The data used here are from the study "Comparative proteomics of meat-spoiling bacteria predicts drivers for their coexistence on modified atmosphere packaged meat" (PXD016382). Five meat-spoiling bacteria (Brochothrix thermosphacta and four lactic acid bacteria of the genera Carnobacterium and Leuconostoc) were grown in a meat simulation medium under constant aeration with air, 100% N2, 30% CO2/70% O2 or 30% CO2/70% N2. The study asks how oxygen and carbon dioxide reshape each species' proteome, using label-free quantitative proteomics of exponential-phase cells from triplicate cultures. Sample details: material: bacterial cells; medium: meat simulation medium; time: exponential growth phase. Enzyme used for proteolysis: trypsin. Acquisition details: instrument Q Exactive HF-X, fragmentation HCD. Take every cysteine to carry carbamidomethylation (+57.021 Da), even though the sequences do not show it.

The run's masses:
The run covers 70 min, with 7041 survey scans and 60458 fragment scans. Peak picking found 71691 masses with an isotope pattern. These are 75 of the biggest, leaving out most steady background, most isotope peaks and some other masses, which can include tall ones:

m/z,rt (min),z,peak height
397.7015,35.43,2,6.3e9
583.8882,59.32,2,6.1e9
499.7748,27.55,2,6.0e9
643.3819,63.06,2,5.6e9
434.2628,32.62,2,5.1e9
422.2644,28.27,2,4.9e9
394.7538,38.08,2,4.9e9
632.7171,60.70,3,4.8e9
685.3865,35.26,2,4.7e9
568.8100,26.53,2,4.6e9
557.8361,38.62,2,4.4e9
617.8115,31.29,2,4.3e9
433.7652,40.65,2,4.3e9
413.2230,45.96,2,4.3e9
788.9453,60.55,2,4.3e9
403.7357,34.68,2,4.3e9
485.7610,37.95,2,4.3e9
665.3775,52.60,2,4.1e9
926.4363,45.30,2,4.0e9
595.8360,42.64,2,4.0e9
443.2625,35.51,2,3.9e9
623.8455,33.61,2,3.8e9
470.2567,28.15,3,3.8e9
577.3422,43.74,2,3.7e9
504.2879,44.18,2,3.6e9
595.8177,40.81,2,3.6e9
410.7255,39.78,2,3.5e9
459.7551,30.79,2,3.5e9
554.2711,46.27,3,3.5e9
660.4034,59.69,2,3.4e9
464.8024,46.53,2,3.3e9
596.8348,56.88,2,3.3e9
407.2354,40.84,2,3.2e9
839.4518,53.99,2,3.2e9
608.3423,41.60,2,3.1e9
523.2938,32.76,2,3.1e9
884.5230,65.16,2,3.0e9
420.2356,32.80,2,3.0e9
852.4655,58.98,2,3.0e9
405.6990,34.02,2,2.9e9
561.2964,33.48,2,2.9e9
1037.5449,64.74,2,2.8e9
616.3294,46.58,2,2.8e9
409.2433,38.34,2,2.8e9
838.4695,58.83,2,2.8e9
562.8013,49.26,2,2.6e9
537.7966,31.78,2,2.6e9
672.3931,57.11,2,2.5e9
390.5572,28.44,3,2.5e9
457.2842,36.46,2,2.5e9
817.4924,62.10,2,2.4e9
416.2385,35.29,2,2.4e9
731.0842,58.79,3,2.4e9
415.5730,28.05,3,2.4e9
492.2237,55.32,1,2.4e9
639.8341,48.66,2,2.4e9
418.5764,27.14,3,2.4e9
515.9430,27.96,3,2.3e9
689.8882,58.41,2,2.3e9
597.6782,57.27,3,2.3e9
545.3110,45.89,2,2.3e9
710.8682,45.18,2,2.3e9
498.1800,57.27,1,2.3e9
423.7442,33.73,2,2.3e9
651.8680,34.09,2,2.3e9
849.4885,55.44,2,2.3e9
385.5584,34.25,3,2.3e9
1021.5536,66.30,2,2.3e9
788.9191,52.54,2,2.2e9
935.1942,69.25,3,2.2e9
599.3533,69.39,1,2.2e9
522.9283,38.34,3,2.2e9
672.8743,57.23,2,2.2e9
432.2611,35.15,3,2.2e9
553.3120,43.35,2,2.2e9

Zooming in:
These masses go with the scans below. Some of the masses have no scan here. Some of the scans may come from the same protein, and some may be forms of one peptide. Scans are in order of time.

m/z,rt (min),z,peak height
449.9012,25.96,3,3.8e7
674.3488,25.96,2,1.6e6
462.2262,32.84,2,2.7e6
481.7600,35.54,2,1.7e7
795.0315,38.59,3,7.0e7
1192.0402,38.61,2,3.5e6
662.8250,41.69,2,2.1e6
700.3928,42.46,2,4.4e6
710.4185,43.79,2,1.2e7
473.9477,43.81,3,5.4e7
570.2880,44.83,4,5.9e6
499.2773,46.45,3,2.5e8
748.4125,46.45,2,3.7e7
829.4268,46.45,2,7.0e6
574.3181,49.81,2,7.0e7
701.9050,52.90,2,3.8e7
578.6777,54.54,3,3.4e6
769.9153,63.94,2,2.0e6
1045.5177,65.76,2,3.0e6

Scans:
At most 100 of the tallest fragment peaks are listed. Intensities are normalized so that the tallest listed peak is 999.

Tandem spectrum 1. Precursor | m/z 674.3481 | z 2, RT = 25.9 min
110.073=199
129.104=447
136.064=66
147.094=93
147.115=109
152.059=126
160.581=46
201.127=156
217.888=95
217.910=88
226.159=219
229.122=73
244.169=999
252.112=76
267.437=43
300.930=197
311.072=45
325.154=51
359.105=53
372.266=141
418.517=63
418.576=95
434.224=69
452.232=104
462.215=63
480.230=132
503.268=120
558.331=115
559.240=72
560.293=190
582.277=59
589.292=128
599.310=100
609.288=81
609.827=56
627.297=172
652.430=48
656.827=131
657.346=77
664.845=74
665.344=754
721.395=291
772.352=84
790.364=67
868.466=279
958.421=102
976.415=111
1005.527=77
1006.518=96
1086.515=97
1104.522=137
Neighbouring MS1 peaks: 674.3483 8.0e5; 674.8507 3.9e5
Top hit: EVNHFYGEKPK (almost certain, 99%)
Protein: Nucleotide pyrophosphohydrolase (CNY62_10600, A0A1D2L5L0)
Peak assignments:
y2	244.169
parent-18^2	665.344
y1-18	129.104
y6	721.395
y7	868.466
y2-18	226.159
H immonium	110.073
y9^2	560.293
b5	627.297
a2	201.127
y3	372.266
b9	1104.522
b4	480.230
y8^2	503.268
y5	558.331
b8	976.415
y1	147.115
a4	452.232
b8-18	958.421
b9-18	1086.515
b6-18	772.352
b5-18	609.288
y8	1005.527
int NH	252.112
b2	229.122
b6	790.364
b4-18	462.215
y10^2	609.827
b3-18	325.154

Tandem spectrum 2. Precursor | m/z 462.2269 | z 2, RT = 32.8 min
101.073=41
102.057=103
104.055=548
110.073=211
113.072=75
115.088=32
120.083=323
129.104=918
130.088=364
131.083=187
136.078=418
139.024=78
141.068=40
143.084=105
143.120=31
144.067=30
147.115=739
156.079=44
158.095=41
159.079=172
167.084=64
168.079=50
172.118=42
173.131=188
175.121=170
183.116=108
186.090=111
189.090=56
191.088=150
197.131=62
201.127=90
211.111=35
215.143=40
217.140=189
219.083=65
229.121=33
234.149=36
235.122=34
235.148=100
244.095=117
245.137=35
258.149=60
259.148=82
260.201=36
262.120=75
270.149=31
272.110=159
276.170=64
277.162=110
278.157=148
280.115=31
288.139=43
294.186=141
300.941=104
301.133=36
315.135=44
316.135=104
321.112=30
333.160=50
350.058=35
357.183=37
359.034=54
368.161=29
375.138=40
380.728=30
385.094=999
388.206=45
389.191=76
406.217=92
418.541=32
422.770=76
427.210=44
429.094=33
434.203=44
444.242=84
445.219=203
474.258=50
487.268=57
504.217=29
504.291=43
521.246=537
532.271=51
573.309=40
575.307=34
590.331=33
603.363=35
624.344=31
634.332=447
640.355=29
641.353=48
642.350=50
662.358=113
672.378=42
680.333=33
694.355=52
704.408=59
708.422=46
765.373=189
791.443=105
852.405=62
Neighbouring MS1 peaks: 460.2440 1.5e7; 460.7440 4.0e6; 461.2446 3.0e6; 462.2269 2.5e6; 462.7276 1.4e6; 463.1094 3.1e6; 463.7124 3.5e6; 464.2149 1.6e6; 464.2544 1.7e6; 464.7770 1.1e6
Top hit: ASMIN(+0.98)QMK (almost certain, 99%)
Protein: Iron-sulfur oxidase component (lutA, A0A1D2K8Z4)
Peak assignments:
y1-18	129.104
y1	147.115
M immonium	104.055
y4	521.246
y5	634.332
y1-17	130.088
y6	765.373
a2	131.083
b2	159.079
b3-18	272.110
y2	278.157
y3	406.217
y3-17	389.191
y7	852.405
y3-18	388.206
Q immonium	101.073
b2-18	141.068
int N(+0.98)QM	375.138
int IN(+0.98)Q	357.183
y4-17	504.217

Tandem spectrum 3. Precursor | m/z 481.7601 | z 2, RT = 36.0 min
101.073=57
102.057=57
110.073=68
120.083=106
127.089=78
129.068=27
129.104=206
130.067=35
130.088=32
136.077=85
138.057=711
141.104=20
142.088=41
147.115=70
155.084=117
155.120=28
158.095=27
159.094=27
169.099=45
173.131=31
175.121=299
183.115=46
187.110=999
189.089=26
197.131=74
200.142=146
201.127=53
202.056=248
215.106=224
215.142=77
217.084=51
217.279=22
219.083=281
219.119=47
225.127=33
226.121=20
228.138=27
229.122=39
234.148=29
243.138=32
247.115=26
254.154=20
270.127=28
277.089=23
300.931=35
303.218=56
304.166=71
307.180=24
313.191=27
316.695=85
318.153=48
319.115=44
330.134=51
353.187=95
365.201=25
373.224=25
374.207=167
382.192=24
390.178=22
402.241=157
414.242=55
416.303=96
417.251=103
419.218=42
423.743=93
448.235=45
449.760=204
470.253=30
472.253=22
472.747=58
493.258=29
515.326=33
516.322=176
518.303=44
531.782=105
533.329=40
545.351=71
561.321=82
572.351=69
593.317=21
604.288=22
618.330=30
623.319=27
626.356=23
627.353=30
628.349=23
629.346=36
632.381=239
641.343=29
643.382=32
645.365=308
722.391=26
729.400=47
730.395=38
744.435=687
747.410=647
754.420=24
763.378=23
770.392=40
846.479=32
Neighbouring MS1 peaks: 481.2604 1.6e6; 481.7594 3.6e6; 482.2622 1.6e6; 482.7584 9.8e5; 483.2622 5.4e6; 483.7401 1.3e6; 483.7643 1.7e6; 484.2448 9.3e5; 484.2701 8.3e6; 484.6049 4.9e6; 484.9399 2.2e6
Top hit: AM(+15.99)VEVLER (almost certain, 99%)
Protein: Iron-sulfur oxidase component (lutA, A0A1D2K8Z4)
Peak assignments:
y6	744.435
y5	645.365
y1	175.121
b2	219.083
parent-64^2	449.760
y4	516.322
b2-64	155.084
y3	417.251
y2	304.166
E immonium	102.057
b3	318.153
b7-18	770.392
y5-18	627.353
b6-18	641.343
y1-17	158.095
b3-64	254.154

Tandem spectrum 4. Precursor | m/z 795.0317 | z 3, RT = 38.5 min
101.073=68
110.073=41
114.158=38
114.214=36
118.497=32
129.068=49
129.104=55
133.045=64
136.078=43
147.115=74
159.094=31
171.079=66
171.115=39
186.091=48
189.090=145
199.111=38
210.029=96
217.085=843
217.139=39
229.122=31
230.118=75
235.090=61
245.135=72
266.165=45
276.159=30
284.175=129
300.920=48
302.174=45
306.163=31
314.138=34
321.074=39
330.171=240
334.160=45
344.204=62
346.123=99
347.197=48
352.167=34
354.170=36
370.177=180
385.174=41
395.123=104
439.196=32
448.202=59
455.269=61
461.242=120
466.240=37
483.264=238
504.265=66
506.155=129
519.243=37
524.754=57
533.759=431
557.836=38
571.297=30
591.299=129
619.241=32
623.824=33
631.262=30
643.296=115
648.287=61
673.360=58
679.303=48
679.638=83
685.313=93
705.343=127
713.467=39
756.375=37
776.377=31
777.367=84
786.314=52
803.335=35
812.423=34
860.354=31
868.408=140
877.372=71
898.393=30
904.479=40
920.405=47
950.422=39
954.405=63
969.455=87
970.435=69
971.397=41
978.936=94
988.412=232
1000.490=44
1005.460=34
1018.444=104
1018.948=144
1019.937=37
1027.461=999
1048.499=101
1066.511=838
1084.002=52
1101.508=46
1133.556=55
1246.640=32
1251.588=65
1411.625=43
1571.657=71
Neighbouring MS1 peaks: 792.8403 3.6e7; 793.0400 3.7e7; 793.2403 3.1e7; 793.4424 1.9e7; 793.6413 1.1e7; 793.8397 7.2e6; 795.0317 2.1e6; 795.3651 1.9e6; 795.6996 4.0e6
Top hit: TDLPGSQICCGQPTYNSGYHK (almost certain, 99%)
Protein: Iron-sulfur oxidase component (lutA, A0A1D2K8Z4)
Peak assignments:
y18^2	1027.461
b2	217.085
y9	1066.511
y9^2	533.759
b3	330.171
int PGSQI	483.264
int PGSQ	370.177
a2	189.090
y18-17^2	1018.948
y7	868.408
int CCGQ	506.155
y5	591.299
y2	284.175
y6	705.343
int PGSQIC	643.296
y9-18	1048.499
int CGQ	346.123
y17^2	978.936
y18^3	685.313
y8	969.455
y1	147.115
y13	1571.657
Q immonium	101.073
y4	504.265
y11	1251.588
C(cam) immonium	133.045
y9-18^2	524.754
y1-18	129.104
y19^2	1084.002
int GQ	186.091
y2-18	266.165
a3	302.174
y12	1411.625
Y immonium	136.078
H immonium	110.073
y16^2	950.422
int CC	321.074
int PT-28	171.115
int PT	199.111
b5-18	466.240
b8	812.423
int DL	229.122
y15-17^2	898.393

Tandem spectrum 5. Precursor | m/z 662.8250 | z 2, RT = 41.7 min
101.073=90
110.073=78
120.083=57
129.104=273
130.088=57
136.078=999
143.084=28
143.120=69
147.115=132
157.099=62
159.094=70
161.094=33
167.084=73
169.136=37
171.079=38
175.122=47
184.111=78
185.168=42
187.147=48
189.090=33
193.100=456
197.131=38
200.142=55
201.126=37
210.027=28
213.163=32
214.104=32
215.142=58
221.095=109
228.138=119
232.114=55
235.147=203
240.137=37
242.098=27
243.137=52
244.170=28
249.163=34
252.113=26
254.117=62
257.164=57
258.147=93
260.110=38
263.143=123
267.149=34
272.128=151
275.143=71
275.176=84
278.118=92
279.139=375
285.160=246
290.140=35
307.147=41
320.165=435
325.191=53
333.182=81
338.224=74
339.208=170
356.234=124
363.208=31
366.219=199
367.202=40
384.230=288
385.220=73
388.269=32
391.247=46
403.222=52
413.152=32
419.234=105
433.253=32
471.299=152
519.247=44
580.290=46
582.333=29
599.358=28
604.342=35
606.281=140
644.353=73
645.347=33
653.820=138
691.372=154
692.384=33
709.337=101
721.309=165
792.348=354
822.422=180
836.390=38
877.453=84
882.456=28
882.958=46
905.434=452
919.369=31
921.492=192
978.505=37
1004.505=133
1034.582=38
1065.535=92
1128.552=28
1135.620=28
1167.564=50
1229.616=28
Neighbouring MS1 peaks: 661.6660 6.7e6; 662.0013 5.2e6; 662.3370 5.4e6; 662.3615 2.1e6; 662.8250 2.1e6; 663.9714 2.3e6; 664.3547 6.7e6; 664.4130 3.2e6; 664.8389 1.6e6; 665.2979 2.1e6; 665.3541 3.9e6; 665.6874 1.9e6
Top hit: QMSTWSTDLQK (highly likely, 90%)
Protein: DNA repair protein RecO (recO, A0A1D2LHL8)
Peak assignments:
y1-18	129.104
b6	721.309
y6	691.372
parent-18^2	653.820
y1	147.115
y2-17	258.147
y9	1065.535
a1	101.073
y7	877.453
y2	275.176
W immonium	159.094
y2-18	257.164
y1-17	130.088
a2	232.114
b2	260.110
y8	978.505
y5	604.342
b8-18	919.369
b2-18	242.098
Apparently also in the isolation window: GVYVLADSGEGEK, 2+, precursor 662.34. Ions: b2 157.099, b3 320.165, y3 333.182, b4 419.234, y5 519.247, y6 606.281, y8 792.348, y9 905.434, y10 1004.505, y11 1167.564

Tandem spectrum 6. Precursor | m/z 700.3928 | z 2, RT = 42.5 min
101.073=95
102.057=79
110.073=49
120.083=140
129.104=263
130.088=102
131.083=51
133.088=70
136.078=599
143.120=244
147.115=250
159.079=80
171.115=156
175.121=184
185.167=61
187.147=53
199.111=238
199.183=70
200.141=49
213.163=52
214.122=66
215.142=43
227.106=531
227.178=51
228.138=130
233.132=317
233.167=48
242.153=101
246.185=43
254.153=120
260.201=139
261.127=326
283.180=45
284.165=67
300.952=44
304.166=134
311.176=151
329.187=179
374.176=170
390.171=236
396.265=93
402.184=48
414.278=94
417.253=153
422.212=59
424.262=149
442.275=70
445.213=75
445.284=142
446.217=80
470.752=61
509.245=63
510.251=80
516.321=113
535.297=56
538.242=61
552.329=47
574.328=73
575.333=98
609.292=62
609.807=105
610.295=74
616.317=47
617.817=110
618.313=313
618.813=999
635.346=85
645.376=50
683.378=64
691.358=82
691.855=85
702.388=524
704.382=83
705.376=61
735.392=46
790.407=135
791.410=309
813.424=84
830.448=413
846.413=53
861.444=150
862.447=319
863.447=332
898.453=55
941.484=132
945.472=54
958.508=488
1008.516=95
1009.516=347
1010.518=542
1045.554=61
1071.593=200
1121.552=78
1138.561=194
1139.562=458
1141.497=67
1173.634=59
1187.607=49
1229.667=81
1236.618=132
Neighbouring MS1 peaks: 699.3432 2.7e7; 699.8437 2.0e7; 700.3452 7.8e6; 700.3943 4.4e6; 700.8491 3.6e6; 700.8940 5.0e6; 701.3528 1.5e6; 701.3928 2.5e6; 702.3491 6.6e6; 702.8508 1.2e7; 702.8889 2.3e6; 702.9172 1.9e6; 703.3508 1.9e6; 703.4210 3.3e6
Top hit: GLGTLQQGEVIER (almost certain, 99%)
Protein: DNA repair protein RecO (recO, A0A1D2LHL8)
Peak assignments:
y6	702.388
y8	958.508
y7	830.448
a2	143.120
y9	1071.593
y1	175.121
b4	329.187
b2	171.115
y3	417.253
b4-18	311.176
b5-18	424.262
y2	304.166
y8-17	941.484
b3	228.138
y4	516.321
Q immonium	101.073
a5	414.278
y7-17	813.424
y11	1229.667
E immonium	102.057
b5	442.275
y8-18^2	470.752
a3	200.141
Apparently also in the isolation window: YPEFASEEGQLK, 2+, precursor 699.34. Ions: y1 147.115, y2 260.201, b2 261.127, b3 390.171, y4 445.284, y5 574.328, y7 790.407, y8 861.444, y9 1008.516

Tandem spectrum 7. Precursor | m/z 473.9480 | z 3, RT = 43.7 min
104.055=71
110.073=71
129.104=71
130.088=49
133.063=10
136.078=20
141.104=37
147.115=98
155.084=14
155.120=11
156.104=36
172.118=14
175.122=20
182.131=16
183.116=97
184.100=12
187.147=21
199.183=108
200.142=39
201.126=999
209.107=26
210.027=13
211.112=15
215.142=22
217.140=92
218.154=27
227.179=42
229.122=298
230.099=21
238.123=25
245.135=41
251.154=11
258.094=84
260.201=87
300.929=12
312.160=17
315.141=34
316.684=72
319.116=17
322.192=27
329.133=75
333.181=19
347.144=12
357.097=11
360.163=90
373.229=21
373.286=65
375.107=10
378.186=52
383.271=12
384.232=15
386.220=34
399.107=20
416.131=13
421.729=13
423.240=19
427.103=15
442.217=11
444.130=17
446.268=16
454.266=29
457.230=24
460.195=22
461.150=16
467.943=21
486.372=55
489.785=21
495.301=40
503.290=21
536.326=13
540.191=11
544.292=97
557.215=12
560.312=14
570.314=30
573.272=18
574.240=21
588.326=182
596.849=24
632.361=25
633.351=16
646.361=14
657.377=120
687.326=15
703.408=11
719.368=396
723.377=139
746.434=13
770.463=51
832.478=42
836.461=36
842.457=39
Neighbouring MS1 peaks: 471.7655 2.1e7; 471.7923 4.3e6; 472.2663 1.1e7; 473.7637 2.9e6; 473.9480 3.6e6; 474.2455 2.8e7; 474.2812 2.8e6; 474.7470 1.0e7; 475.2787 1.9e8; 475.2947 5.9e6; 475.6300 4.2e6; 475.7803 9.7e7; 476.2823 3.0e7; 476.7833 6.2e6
Top hit: QVTLAHIIASPNR (almost certain, 99%)
Protein: BMC domain-containing protein (eutS, A0A1D2KX41)
Peak assignments:
y6	657.377
y5	544.292
b6-18^2	316.684
H immonium	110.073
y7	770.463
b5-18	495.301
a2	200.142
y3	386.220
y8^2	454.266
b6-18	632.361
y11^2	596.849
parent-18^3	467.943
b7-18^2	373.229
y9^2	489.785
y1	175.122
b3-17	312.160
b6-17	633.351
b2-17	211.112
b7-17	746.434

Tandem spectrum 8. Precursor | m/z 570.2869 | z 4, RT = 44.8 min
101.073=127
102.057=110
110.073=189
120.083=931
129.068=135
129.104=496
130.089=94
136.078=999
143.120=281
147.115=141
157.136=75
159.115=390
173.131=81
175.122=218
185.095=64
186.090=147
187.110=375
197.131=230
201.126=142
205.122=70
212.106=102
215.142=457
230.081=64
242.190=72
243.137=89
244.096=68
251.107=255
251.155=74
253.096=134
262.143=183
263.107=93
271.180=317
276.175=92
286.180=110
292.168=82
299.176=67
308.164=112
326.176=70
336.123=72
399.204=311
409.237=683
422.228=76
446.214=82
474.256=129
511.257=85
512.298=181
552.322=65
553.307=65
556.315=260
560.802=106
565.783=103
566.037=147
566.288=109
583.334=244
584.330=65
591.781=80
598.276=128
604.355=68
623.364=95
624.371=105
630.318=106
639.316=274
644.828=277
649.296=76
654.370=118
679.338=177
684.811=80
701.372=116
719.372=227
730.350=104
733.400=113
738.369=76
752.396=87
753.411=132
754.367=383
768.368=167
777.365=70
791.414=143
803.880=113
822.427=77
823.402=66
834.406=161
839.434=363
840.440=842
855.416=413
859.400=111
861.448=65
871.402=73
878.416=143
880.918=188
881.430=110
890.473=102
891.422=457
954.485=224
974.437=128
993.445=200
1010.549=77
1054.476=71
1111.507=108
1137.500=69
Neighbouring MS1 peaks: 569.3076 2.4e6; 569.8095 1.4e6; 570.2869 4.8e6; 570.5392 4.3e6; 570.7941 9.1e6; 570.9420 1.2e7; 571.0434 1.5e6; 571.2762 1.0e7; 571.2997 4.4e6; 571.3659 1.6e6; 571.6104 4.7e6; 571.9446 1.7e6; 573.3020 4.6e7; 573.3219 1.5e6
Top hit: EIFKDDEIYRDEAAALHDK (almost certain, 99%)
Protein: Iron-sulfur oxidase component (lutA, A0A1D2K8Z4)
Peak assignments:
Y immonium	136.078
F immonium	120.083
y1-18	129.104
a2	215.142
y3	399.204
y11^2	644.828
y5	583.334
H immonium	110.073
y15^2	880.918
y2	262.143
y17^3	679.338
b12-18^2	768.368
parent-17^4	566.037
y1	147.115
y6	654.370
y12^2	701.372
b13-18^2	803.880
b5-18^2	308.164
b7-18	859.400
a1	102.057
parent-17^4+i	566.288
y16^3	630.318
b6-18	730.350
parent-18^4	565.783
y1-17	130.089
b2	243.137
y5^2	292.168
b12^2	777.365
y14^2	823.402
Apparently also in the isolation window: SVVTGVEM(+15.99)FR, 2+, precursor 570.80. Ions: y1 175.122, b2 187.110, b3 286.180, y4 598.276, y6 754.367, y7 855.416, y8 954.485

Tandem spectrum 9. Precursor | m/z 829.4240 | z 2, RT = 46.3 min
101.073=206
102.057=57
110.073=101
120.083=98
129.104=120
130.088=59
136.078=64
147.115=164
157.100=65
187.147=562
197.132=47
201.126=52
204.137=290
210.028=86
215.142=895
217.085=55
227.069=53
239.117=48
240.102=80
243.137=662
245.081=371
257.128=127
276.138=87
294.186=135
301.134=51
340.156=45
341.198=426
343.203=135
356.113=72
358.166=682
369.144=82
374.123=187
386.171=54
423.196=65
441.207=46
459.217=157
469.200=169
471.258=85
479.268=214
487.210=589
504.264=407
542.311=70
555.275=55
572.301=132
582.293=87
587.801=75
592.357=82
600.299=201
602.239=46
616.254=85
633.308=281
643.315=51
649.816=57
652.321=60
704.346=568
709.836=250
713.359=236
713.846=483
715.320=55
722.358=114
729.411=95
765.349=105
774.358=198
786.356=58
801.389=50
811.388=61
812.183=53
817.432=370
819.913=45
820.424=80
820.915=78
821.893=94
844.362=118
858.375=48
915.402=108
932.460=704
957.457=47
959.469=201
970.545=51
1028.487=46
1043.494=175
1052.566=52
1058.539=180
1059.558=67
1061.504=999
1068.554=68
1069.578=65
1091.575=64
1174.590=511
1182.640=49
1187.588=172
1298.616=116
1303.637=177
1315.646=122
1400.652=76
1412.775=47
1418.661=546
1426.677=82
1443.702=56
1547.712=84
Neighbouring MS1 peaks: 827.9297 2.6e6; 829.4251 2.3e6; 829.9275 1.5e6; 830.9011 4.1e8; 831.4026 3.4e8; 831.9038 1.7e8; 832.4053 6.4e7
Top hit: TIQQEVDDHIGQFK (almost certain, 99%)
Protein: Nucleotide pyrophosphohydrolase (CNY62_10600, A0A1D2L5L0)
Peak assignments:
b2	215.142
a2	187.147
y12-17^2	713.846
y12-18^2	713.359
y4	479.268
Q immonium	101.073
y8	959.469
y9	1058.539
y10	1187.588
y1	147.115
y2	294.186
b3	343.203
y11	1315.646
y1-18	129.104
y11-17	1298.616
y12^2	722.358
H immonium	110.073
F immonium	120.083
y6	729.411
b5-18	582.293
b4	471.258
y5	592.357
y12-17	1426.677
parent-18^2	820.424
parent-17^2	820.915
y1-17	130.088
y11-17^2	649.816
E immonium	102.057
y12	1443.702
int QQE	386.171
b2-18	197.132

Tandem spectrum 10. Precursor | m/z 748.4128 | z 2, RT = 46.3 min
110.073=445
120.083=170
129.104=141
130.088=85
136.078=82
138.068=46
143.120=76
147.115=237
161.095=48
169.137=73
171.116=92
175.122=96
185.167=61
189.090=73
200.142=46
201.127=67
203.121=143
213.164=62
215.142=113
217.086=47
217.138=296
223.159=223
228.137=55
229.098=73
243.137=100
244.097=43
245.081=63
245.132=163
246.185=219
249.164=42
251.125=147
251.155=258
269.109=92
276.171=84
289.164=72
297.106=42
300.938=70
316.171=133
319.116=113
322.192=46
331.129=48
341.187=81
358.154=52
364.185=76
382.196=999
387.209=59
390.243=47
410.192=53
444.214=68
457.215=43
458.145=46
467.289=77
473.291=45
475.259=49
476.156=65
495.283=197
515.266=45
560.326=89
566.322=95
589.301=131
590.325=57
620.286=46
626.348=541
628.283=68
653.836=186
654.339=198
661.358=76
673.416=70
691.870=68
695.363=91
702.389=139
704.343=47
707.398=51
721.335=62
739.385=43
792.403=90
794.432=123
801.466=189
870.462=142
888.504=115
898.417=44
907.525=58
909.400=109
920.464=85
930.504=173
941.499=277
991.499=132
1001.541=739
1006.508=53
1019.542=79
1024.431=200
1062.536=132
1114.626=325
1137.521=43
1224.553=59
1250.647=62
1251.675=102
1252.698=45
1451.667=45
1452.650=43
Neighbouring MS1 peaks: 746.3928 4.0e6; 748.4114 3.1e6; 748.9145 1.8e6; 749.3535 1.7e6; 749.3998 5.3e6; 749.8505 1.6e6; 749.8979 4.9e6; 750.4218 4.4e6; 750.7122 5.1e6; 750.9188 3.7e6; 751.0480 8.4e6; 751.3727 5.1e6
Top hit: IMHIAEVLNNDVK (almost certain, 99%)
Protein: Iron-sulfur oxidase component (lutA, A0A1D2K8Z4)
Peak assignments:
b3	382.196
y9	1001.541
y11^2	626.348
H immonium	110.073
y10	1114.626
a2	217.138
int HI	251.155
y1	147.115
int HI-28	223.159
y2	246.185
b4	495.283
y7	801.466
y8	930.504
b2	245.132
y1-18	129.104
y6	702.389
y5	589.301
b7	794.432
b5	566.322
int MH	269.109
b6	695.363
y1-17	130.088
a4	467.289
b3-18	364.185
int NN	229.098
y12^2	691.870
int VL	213.164
b11	1250.647
int VL-28	185.167
b8	907.525
int LN	228.137
y4	475.259
int HIA	322.192
int LN-28	200.142
Apparently also in the isolation window: ISENIAYQYAVAR, 2+, precursor 749.40. Ions: y1 175.122, b2 201.127, b4 444.214, y6 707.398, y7 870.462, y8 941.499

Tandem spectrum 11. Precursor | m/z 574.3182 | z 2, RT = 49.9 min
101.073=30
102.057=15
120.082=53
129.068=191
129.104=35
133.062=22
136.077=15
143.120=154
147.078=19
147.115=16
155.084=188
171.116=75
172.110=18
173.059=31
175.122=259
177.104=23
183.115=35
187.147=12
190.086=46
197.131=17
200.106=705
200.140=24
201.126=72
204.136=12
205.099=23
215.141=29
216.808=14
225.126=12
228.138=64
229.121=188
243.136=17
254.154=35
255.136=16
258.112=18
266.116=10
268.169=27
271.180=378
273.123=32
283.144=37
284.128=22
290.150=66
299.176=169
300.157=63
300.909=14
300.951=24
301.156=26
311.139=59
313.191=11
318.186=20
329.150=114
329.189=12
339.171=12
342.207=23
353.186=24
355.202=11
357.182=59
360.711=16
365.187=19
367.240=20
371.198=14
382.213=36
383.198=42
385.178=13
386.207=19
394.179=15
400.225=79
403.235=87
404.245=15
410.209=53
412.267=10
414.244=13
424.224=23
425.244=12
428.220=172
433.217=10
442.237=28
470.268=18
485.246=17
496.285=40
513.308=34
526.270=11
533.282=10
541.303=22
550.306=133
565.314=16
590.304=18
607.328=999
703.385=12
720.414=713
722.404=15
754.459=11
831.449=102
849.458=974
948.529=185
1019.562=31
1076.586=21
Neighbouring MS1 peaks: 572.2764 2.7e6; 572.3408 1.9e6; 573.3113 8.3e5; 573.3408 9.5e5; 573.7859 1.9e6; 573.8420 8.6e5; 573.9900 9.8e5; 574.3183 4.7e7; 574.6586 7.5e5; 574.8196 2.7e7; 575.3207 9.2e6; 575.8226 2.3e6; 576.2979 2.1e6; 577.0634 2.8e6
Top hit: AGAVEIGFIDR (almost certain, 99%)
Protein: BMC domain-containing protein (eutS, A0A1D2KX41)
Peak assignments:
y5	607.328
y7	849.458
y6	720.414
b3	200.106
a4	271.180
y1	175.122
b2	129.068
int VE	229.121
y8	948.529
b5	428.220
b4	299.176
int AV-28	143.120
y4	550.306
y7-18	831.449
y3	403.235
a5	400.225
int AV	171.116
int VE-28	201.126
y2	290.150
int GAV	228.138
int AVE	300.157
int GAVE	357.182
b5-18	410.209
F immonium	120.082
a6	513.308
y2-17	273.123
y9	1019.562
a2	101.073
int EI-28	215.141
int GF-28	177.104
int GF	205.099
int VEI	342.207
b6	541.303
y10	1076.586
int IGF	318.186
y3-17	386.207
a3	172.110
y5-17	590.304
int EI	243.136
parent-18^2	565.314
y6^2	360.711
E immonium	102.057
int EI-18	225.126
y6-17	703.385
y4-17	533.282
int GFID	433.217

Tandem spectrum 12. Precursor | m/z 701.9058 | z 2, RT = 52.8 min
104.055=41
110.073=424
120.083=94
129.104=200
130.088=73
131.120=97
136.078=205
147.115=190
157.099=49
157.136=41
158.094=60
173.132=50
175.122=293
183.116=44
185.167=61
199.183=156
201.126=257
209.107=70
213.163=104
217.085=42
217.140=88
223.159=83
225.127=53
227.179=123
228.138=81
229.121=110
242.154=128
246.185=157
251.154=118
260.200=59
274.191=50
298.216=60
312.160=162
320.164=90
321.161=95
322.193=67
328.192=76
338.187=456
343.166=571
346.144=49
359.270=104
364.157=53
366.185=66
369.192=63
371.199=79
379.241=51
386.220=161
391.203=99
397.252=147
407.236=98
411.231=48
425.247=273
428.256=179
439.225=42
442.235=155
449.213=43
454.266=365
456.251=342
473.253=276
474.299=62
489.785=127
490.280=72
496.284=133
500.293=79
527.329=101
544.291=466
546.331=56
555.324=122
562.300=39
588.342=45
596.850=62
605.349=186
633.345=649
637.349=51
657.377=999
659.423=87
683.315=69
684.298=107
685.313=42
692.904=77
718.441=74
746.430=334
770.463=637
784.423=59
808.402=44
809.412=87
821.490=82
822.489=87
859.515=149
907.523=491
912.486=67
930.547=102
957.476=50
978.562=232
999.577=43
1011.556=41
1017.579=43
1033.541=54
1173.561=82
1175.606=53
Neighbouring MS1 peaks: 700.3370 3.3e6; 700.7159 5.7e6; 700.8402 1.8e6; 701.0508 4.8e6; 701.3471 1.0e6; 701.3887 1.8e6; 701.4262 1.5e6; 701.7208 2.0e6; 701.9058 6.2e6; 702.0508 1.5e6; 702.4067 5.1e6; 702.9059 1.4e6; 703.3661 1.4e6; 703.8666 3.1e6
Compared with scan 7, the neutral mass is about 17.03 Da lighter. Recurring here: that scan's y1, y3, y5, y6, y7, y8^2, y9^2 and y11^2.
Top hit: (-17.03)-QVTLAHIIASPNR (almost certain, 99%)
Protein: BMC domain-containing protein (eutS, A0A1D2KX41)
Peak assignments:
y6	657.377
b6	633.345
y7	770.463
y8	907.523
y5	544.291
H immonium	110.073
y8^2	454.266
b7	746.430
y1	175.122
y4	473.253
b4	425.247
int VT	201.126
y9	978.562
a6	605.349
b3	312.160
y3	386.220
int II-28	199.183
b8	859.515
a4	397.252
b5	496.284
y9^2	489.785
int II	227.179
int HI	251.154
b9	930.547
b4-18	407.236
int HI-28	223.159
b10-18^2	500.293
parent-18^2	692.904
int AH	209.107
int LAH	322.193
y3-17	369.192
y11^2	596.850
y1-17	158.094
int IIA	298.216
y10^2	546.331
int VT-28	173.132
y11-17^2	588.342
a2	183.116
b10	1017.579
b10-18	999.577

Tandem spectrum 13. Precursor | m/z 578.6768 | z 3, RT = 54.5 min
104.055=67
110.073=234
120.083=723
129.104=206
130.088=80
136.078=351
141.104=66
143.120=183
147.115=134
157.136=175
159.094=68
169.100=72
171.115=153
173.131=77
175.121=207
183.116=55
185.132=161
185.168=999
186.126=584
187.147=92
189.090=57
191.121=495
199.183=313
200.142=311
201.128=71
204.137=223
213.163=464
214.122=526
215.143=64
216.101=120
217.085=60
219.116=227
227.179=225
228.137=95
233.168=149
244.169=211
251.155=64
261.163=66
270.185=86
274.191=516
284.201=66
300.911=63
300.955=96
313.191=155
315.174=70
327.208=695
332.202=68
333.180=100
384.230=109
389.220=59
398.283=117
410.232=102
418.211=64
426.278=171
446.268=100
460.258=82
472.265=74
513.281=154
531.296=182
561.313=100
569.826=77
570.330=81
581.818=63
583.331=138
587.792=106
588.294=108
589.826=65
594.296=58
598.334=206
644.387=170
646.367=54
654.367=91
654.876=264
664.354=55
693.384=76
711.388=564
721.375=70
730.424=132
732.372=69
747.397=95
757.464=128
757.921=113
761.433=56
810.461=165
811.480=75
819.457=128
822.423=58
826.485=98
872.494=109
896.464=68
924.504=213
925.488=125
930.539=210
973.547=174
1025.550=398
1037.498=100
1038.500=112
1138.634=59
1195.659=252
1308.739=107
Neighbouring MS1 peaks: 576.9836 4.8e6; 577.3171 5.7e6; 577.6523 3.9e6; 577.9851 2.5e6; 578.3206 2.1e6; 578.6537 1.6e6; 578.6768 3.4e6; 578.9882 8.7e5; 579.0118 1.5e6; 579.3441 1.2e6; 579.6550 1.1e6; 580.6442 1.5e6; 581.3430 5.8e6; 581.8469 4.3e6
Top hit: IVNVLGITNVGAHLEGK (almost certain, 99%)
Protein: Iron-sulfur oxidase component (lutA, A0A1D2K8Z4)
Peak assignments:
a2	185.168
b3	327.208
y2-18	186.126
y7	711.388
b2	213.163
y10	1025.550
y13^2	654.876
y12	1195.659
H immonium	110.073
y2	204.137
y9	924.504
y1-18	129.104
y12^2	598.334
b4	426.278
y8	810.461
int VNV	313.191
y10^2	513.281
y5	583.331
y1	147.115
a4	398.283
int NVLG	384.230
y13	1308.739
y4	446.268
y3	333.180
y11-17^2	561.313
int VGA	228.137
y6	654.367
int VLG	270.185
y11^2+i	570.330
y1-17	130.088
y11^2	569.826
y7-18	693.384
y3-18	315.174
int LGI	284.201
y12-17^2	589.826
y11	1138.634
y15^2	761.433
y13-17^2	646.367

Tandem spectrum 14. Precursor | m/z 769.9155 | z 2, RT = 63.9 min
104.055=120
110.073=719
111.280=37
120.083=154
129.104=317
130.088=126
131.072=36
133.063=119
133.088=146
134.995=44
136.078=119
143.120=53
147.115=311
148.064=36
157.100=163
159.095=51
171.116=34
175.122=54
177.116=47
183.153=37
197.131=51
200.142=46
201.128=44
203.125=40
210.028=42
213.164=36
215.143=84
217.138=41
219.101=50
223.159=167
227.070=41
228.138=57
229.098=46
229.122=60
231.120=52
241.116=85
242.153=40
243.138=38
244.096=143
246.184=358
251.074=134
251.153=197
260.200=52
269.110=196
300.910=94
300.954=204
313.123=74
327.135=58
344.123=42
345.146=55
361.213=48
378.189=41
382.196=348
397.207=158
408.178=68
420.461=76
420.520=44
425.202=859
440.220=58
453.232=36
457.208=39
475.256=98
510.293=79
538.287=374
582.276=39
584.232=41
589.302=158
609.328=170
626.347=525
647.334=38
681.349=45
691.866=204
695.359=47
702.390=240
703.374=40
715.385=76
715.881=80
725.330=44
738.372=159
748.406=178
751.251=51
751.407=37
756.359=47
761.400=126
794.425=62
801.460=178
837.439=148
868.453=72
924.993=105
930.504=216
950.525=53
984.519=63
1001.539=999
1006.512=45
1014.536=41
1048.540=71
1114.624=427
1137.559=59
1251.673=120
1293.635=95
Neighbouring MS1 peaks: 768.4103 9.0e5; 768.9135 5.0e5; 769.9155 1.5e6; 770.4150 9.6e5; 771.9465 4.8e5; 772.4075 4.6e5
Compared with scan 10, this peptide measures about 43.01 Da heavier. Shared peaks include that scan's y5, y6, y7, y8, y9, y10, y11^2 and y12^2. Shifted by that mass: scan 10's b3 to 425.202, b4 to 538.287, b5 to 609.328, b6 to 738.372, b7 to 837.439.
Top hit: (+43.01)-IMHIAEVLNNDVK (highly likely, 90%)
Protein: Iron-sulfur oxidase component (lutA, A0A1D2K8Z4)
Peak assignments:
y9	1001.539
b3	425.202
H immonium	110.073
y11^2	626.347
y10	1114.624
b4	538.287
y2	246.184
int MHI	382.196
a1	129.104
y1	147.115
y6	702.390
y8	930.504
y12^2	691.866
int HI	251.153
int MH	269.110
y7	801.460
b5	609.328
int HI-28	223.159
b1	157.100
b6	738.372
a3	397.207
y5	589.302
b7	837.439
y1-17	130.088
parent-17^2	761.400
M immonium	104.055
y11	1251.673
y4	475.256
b11	1293.635
int MH-28	241.116
a4	510.293
y9-17	984.519
int EV	229.122
int LN	228.138
b8	950.525
y3	361.213
int LN-28	200.142
int NN	229.098
int EV-28	201.128
int NND	344.123
int LNND	457.208
int MHIA	453.232
int VL	213.164

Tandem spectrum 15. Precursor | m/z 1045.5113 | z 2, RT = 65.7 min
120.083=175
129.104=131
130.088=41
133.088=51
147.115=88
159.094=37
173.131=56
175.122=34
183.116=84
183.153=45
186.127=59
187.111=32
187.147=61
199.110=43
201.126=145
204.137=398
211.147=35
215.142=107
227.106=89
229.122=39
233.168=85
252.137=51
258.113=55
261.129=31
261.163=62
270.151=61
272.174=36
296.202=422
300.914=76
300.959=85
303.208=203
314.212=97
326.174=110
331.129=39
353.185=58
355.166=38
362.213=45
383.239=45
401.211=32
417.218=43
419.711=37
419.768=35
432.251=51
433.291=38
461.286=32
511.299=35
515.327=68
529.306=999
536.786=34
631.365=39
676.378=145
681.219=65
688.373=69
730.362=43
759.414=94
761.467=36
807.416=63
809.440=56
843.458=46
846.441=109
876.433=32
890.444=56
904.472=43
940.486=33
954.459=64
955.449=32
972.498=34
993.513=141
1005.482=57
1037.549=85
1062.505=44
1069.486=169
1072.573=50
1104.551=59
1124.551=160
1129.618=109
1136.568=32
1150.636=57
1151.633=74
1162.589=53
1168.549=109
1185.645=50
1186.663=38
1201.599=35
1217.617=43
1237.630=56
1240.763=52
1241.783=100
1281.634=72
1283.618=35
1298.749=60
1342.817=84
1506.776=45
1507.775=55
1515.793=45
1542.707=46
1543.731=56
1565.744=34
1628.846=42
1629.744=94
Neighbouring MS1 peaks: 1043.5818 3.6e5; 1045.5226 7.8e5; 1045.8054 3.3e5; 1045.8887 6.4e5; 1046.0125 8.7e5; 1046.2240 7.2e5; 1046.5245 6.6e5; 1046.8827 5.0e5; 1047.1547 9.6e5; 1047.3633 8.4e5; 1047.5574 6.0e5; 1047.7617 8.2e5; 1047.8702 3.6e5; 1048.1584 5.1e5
Top hit: VTIFSTCLVDM(+15.99)MFPEVGK (highly likely, 90%)
Protein: Iron-sulfur oxidase component (lutA, A0A1D2K8Z4)
Peak assignments:
y5	529.306
b3-18	296.202
y2	204.137
y3	303.208
F immonium	120.083
y9	1069.486
b2	201.126
y6	676.378
y1-18	129.104
int PEV	326.174
y10	1168.549
int TI	215.142
b3	314.212
y14	1629.744
int PE	227.106
y1	147.115
b2-18	183.116
y11	1281.634
y8	954.459
y7	807.416
int TI-28	187.147
y10-64	1104.551
y2-18	186.127
y9-64	1005.482
a2	173.131
b13-18	1543.731
y4	432.251
y13	1542.707
int TIF	362.213
int PE-28	199.110
b8-18	904.472
y1-17	130.088
int EV	229.122
b6-18	631.365
b11	1283.618
y5-18	511.299
b4	461.286
b10	1136.568
y2-17	187.111
Apparently also in the isolation window: FIHFGQLTQLITNDPTAIMFSAGNEQLK, 3+, precursor 1045.56. Ions: b2 261.163, y6 688.373, y7 759.414, b7 843.458, y8 846.441, y9 993.513, b9 1072.573, y10 1124.551, b11 1298.749, y14 1506.776

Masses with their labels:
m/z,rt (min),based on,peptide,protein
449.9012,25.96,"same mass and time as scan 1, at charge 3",EVNHFYGEKPK,Nucleotide pyrophosphohydrolase (A0A1D2L5L0)
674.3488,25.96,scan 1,EVNHFYGEKPK,Nucleotide pyrophosphohydrolase (A0A1D2L5L0)
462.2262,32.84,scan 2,ASMIN(+0.98)QMK,lutA
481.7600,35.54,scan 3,AM(+15.99)VEVLER,lutA
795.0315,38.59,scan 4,TDLPGSQICCGQPTYNSGYHK,lutA
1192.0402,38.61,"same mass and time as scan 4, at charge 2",TDLPGSQICCGQPTYNSGYHK,lutA
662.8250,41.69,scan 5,QMSTWSTDLQK,recO
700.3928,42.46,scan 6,GLGTLQQGEVIER,recO
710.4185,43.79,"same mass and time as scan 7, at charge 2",QVTLAHIIASPNR,eutS
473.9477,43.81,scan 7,QVTLAHIIASPNR,eutS
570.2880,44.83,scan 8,EIFKDDEIYRDEAAALHDK,lutA
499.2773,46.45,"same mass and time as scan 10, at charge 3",IMHIAEVLNNDVK,lutA
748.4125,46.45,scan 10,IMHIAEVLNNDVK,lutA
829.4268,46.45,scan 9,TIQQEVDDHIGQFK,Nucleotide pyrophosphohydrolase (A0A1D2L5L0)
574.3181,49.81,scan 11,AGAVEIGFIDR,eutS
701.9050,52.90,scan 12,(-17.03)-QVTLAHIIASPNR,eutS
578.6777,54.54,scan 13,IVNVLGITNVGAHLEGK,lutA
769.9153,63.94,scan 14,(+43.01)-IMHIAEVLNNDVK,lutA
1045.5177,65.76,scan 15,VTIFSTCLVDM(+15.99)MFPEVGK,lutA

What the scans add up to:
- Scans 1 and 9: 2 peptides of Nucleotide pyrophosphohydrolase (CNY62_10600, A0A1D2L5L0). These scans cover residues 8-21 and 44-54 of its 109 residues.
- Scans 2, 3, 4, 8, 10, 13, 14 and 15: 7 peptides of Iron-sulfur oxidase component (lutA, A0A1D2K8Z4). These scans cover residues 3-28, 33-53, 57-64, 88-106, 114-130 and 228-240 of its 243 residues.
- Scans 5 and 6: 2 peptides of DNA repair protein RecO (recO, A0A1D2LHL8). These scans cover residues 64-76 and 241-251 of its 257 residues.
- Scans 7, 11 and 12: 2 peptides of BMC domain-containing protein (eutS, A0A1D2KX41). These scans cover residues 18-30 and 67-77 of its 116 residues.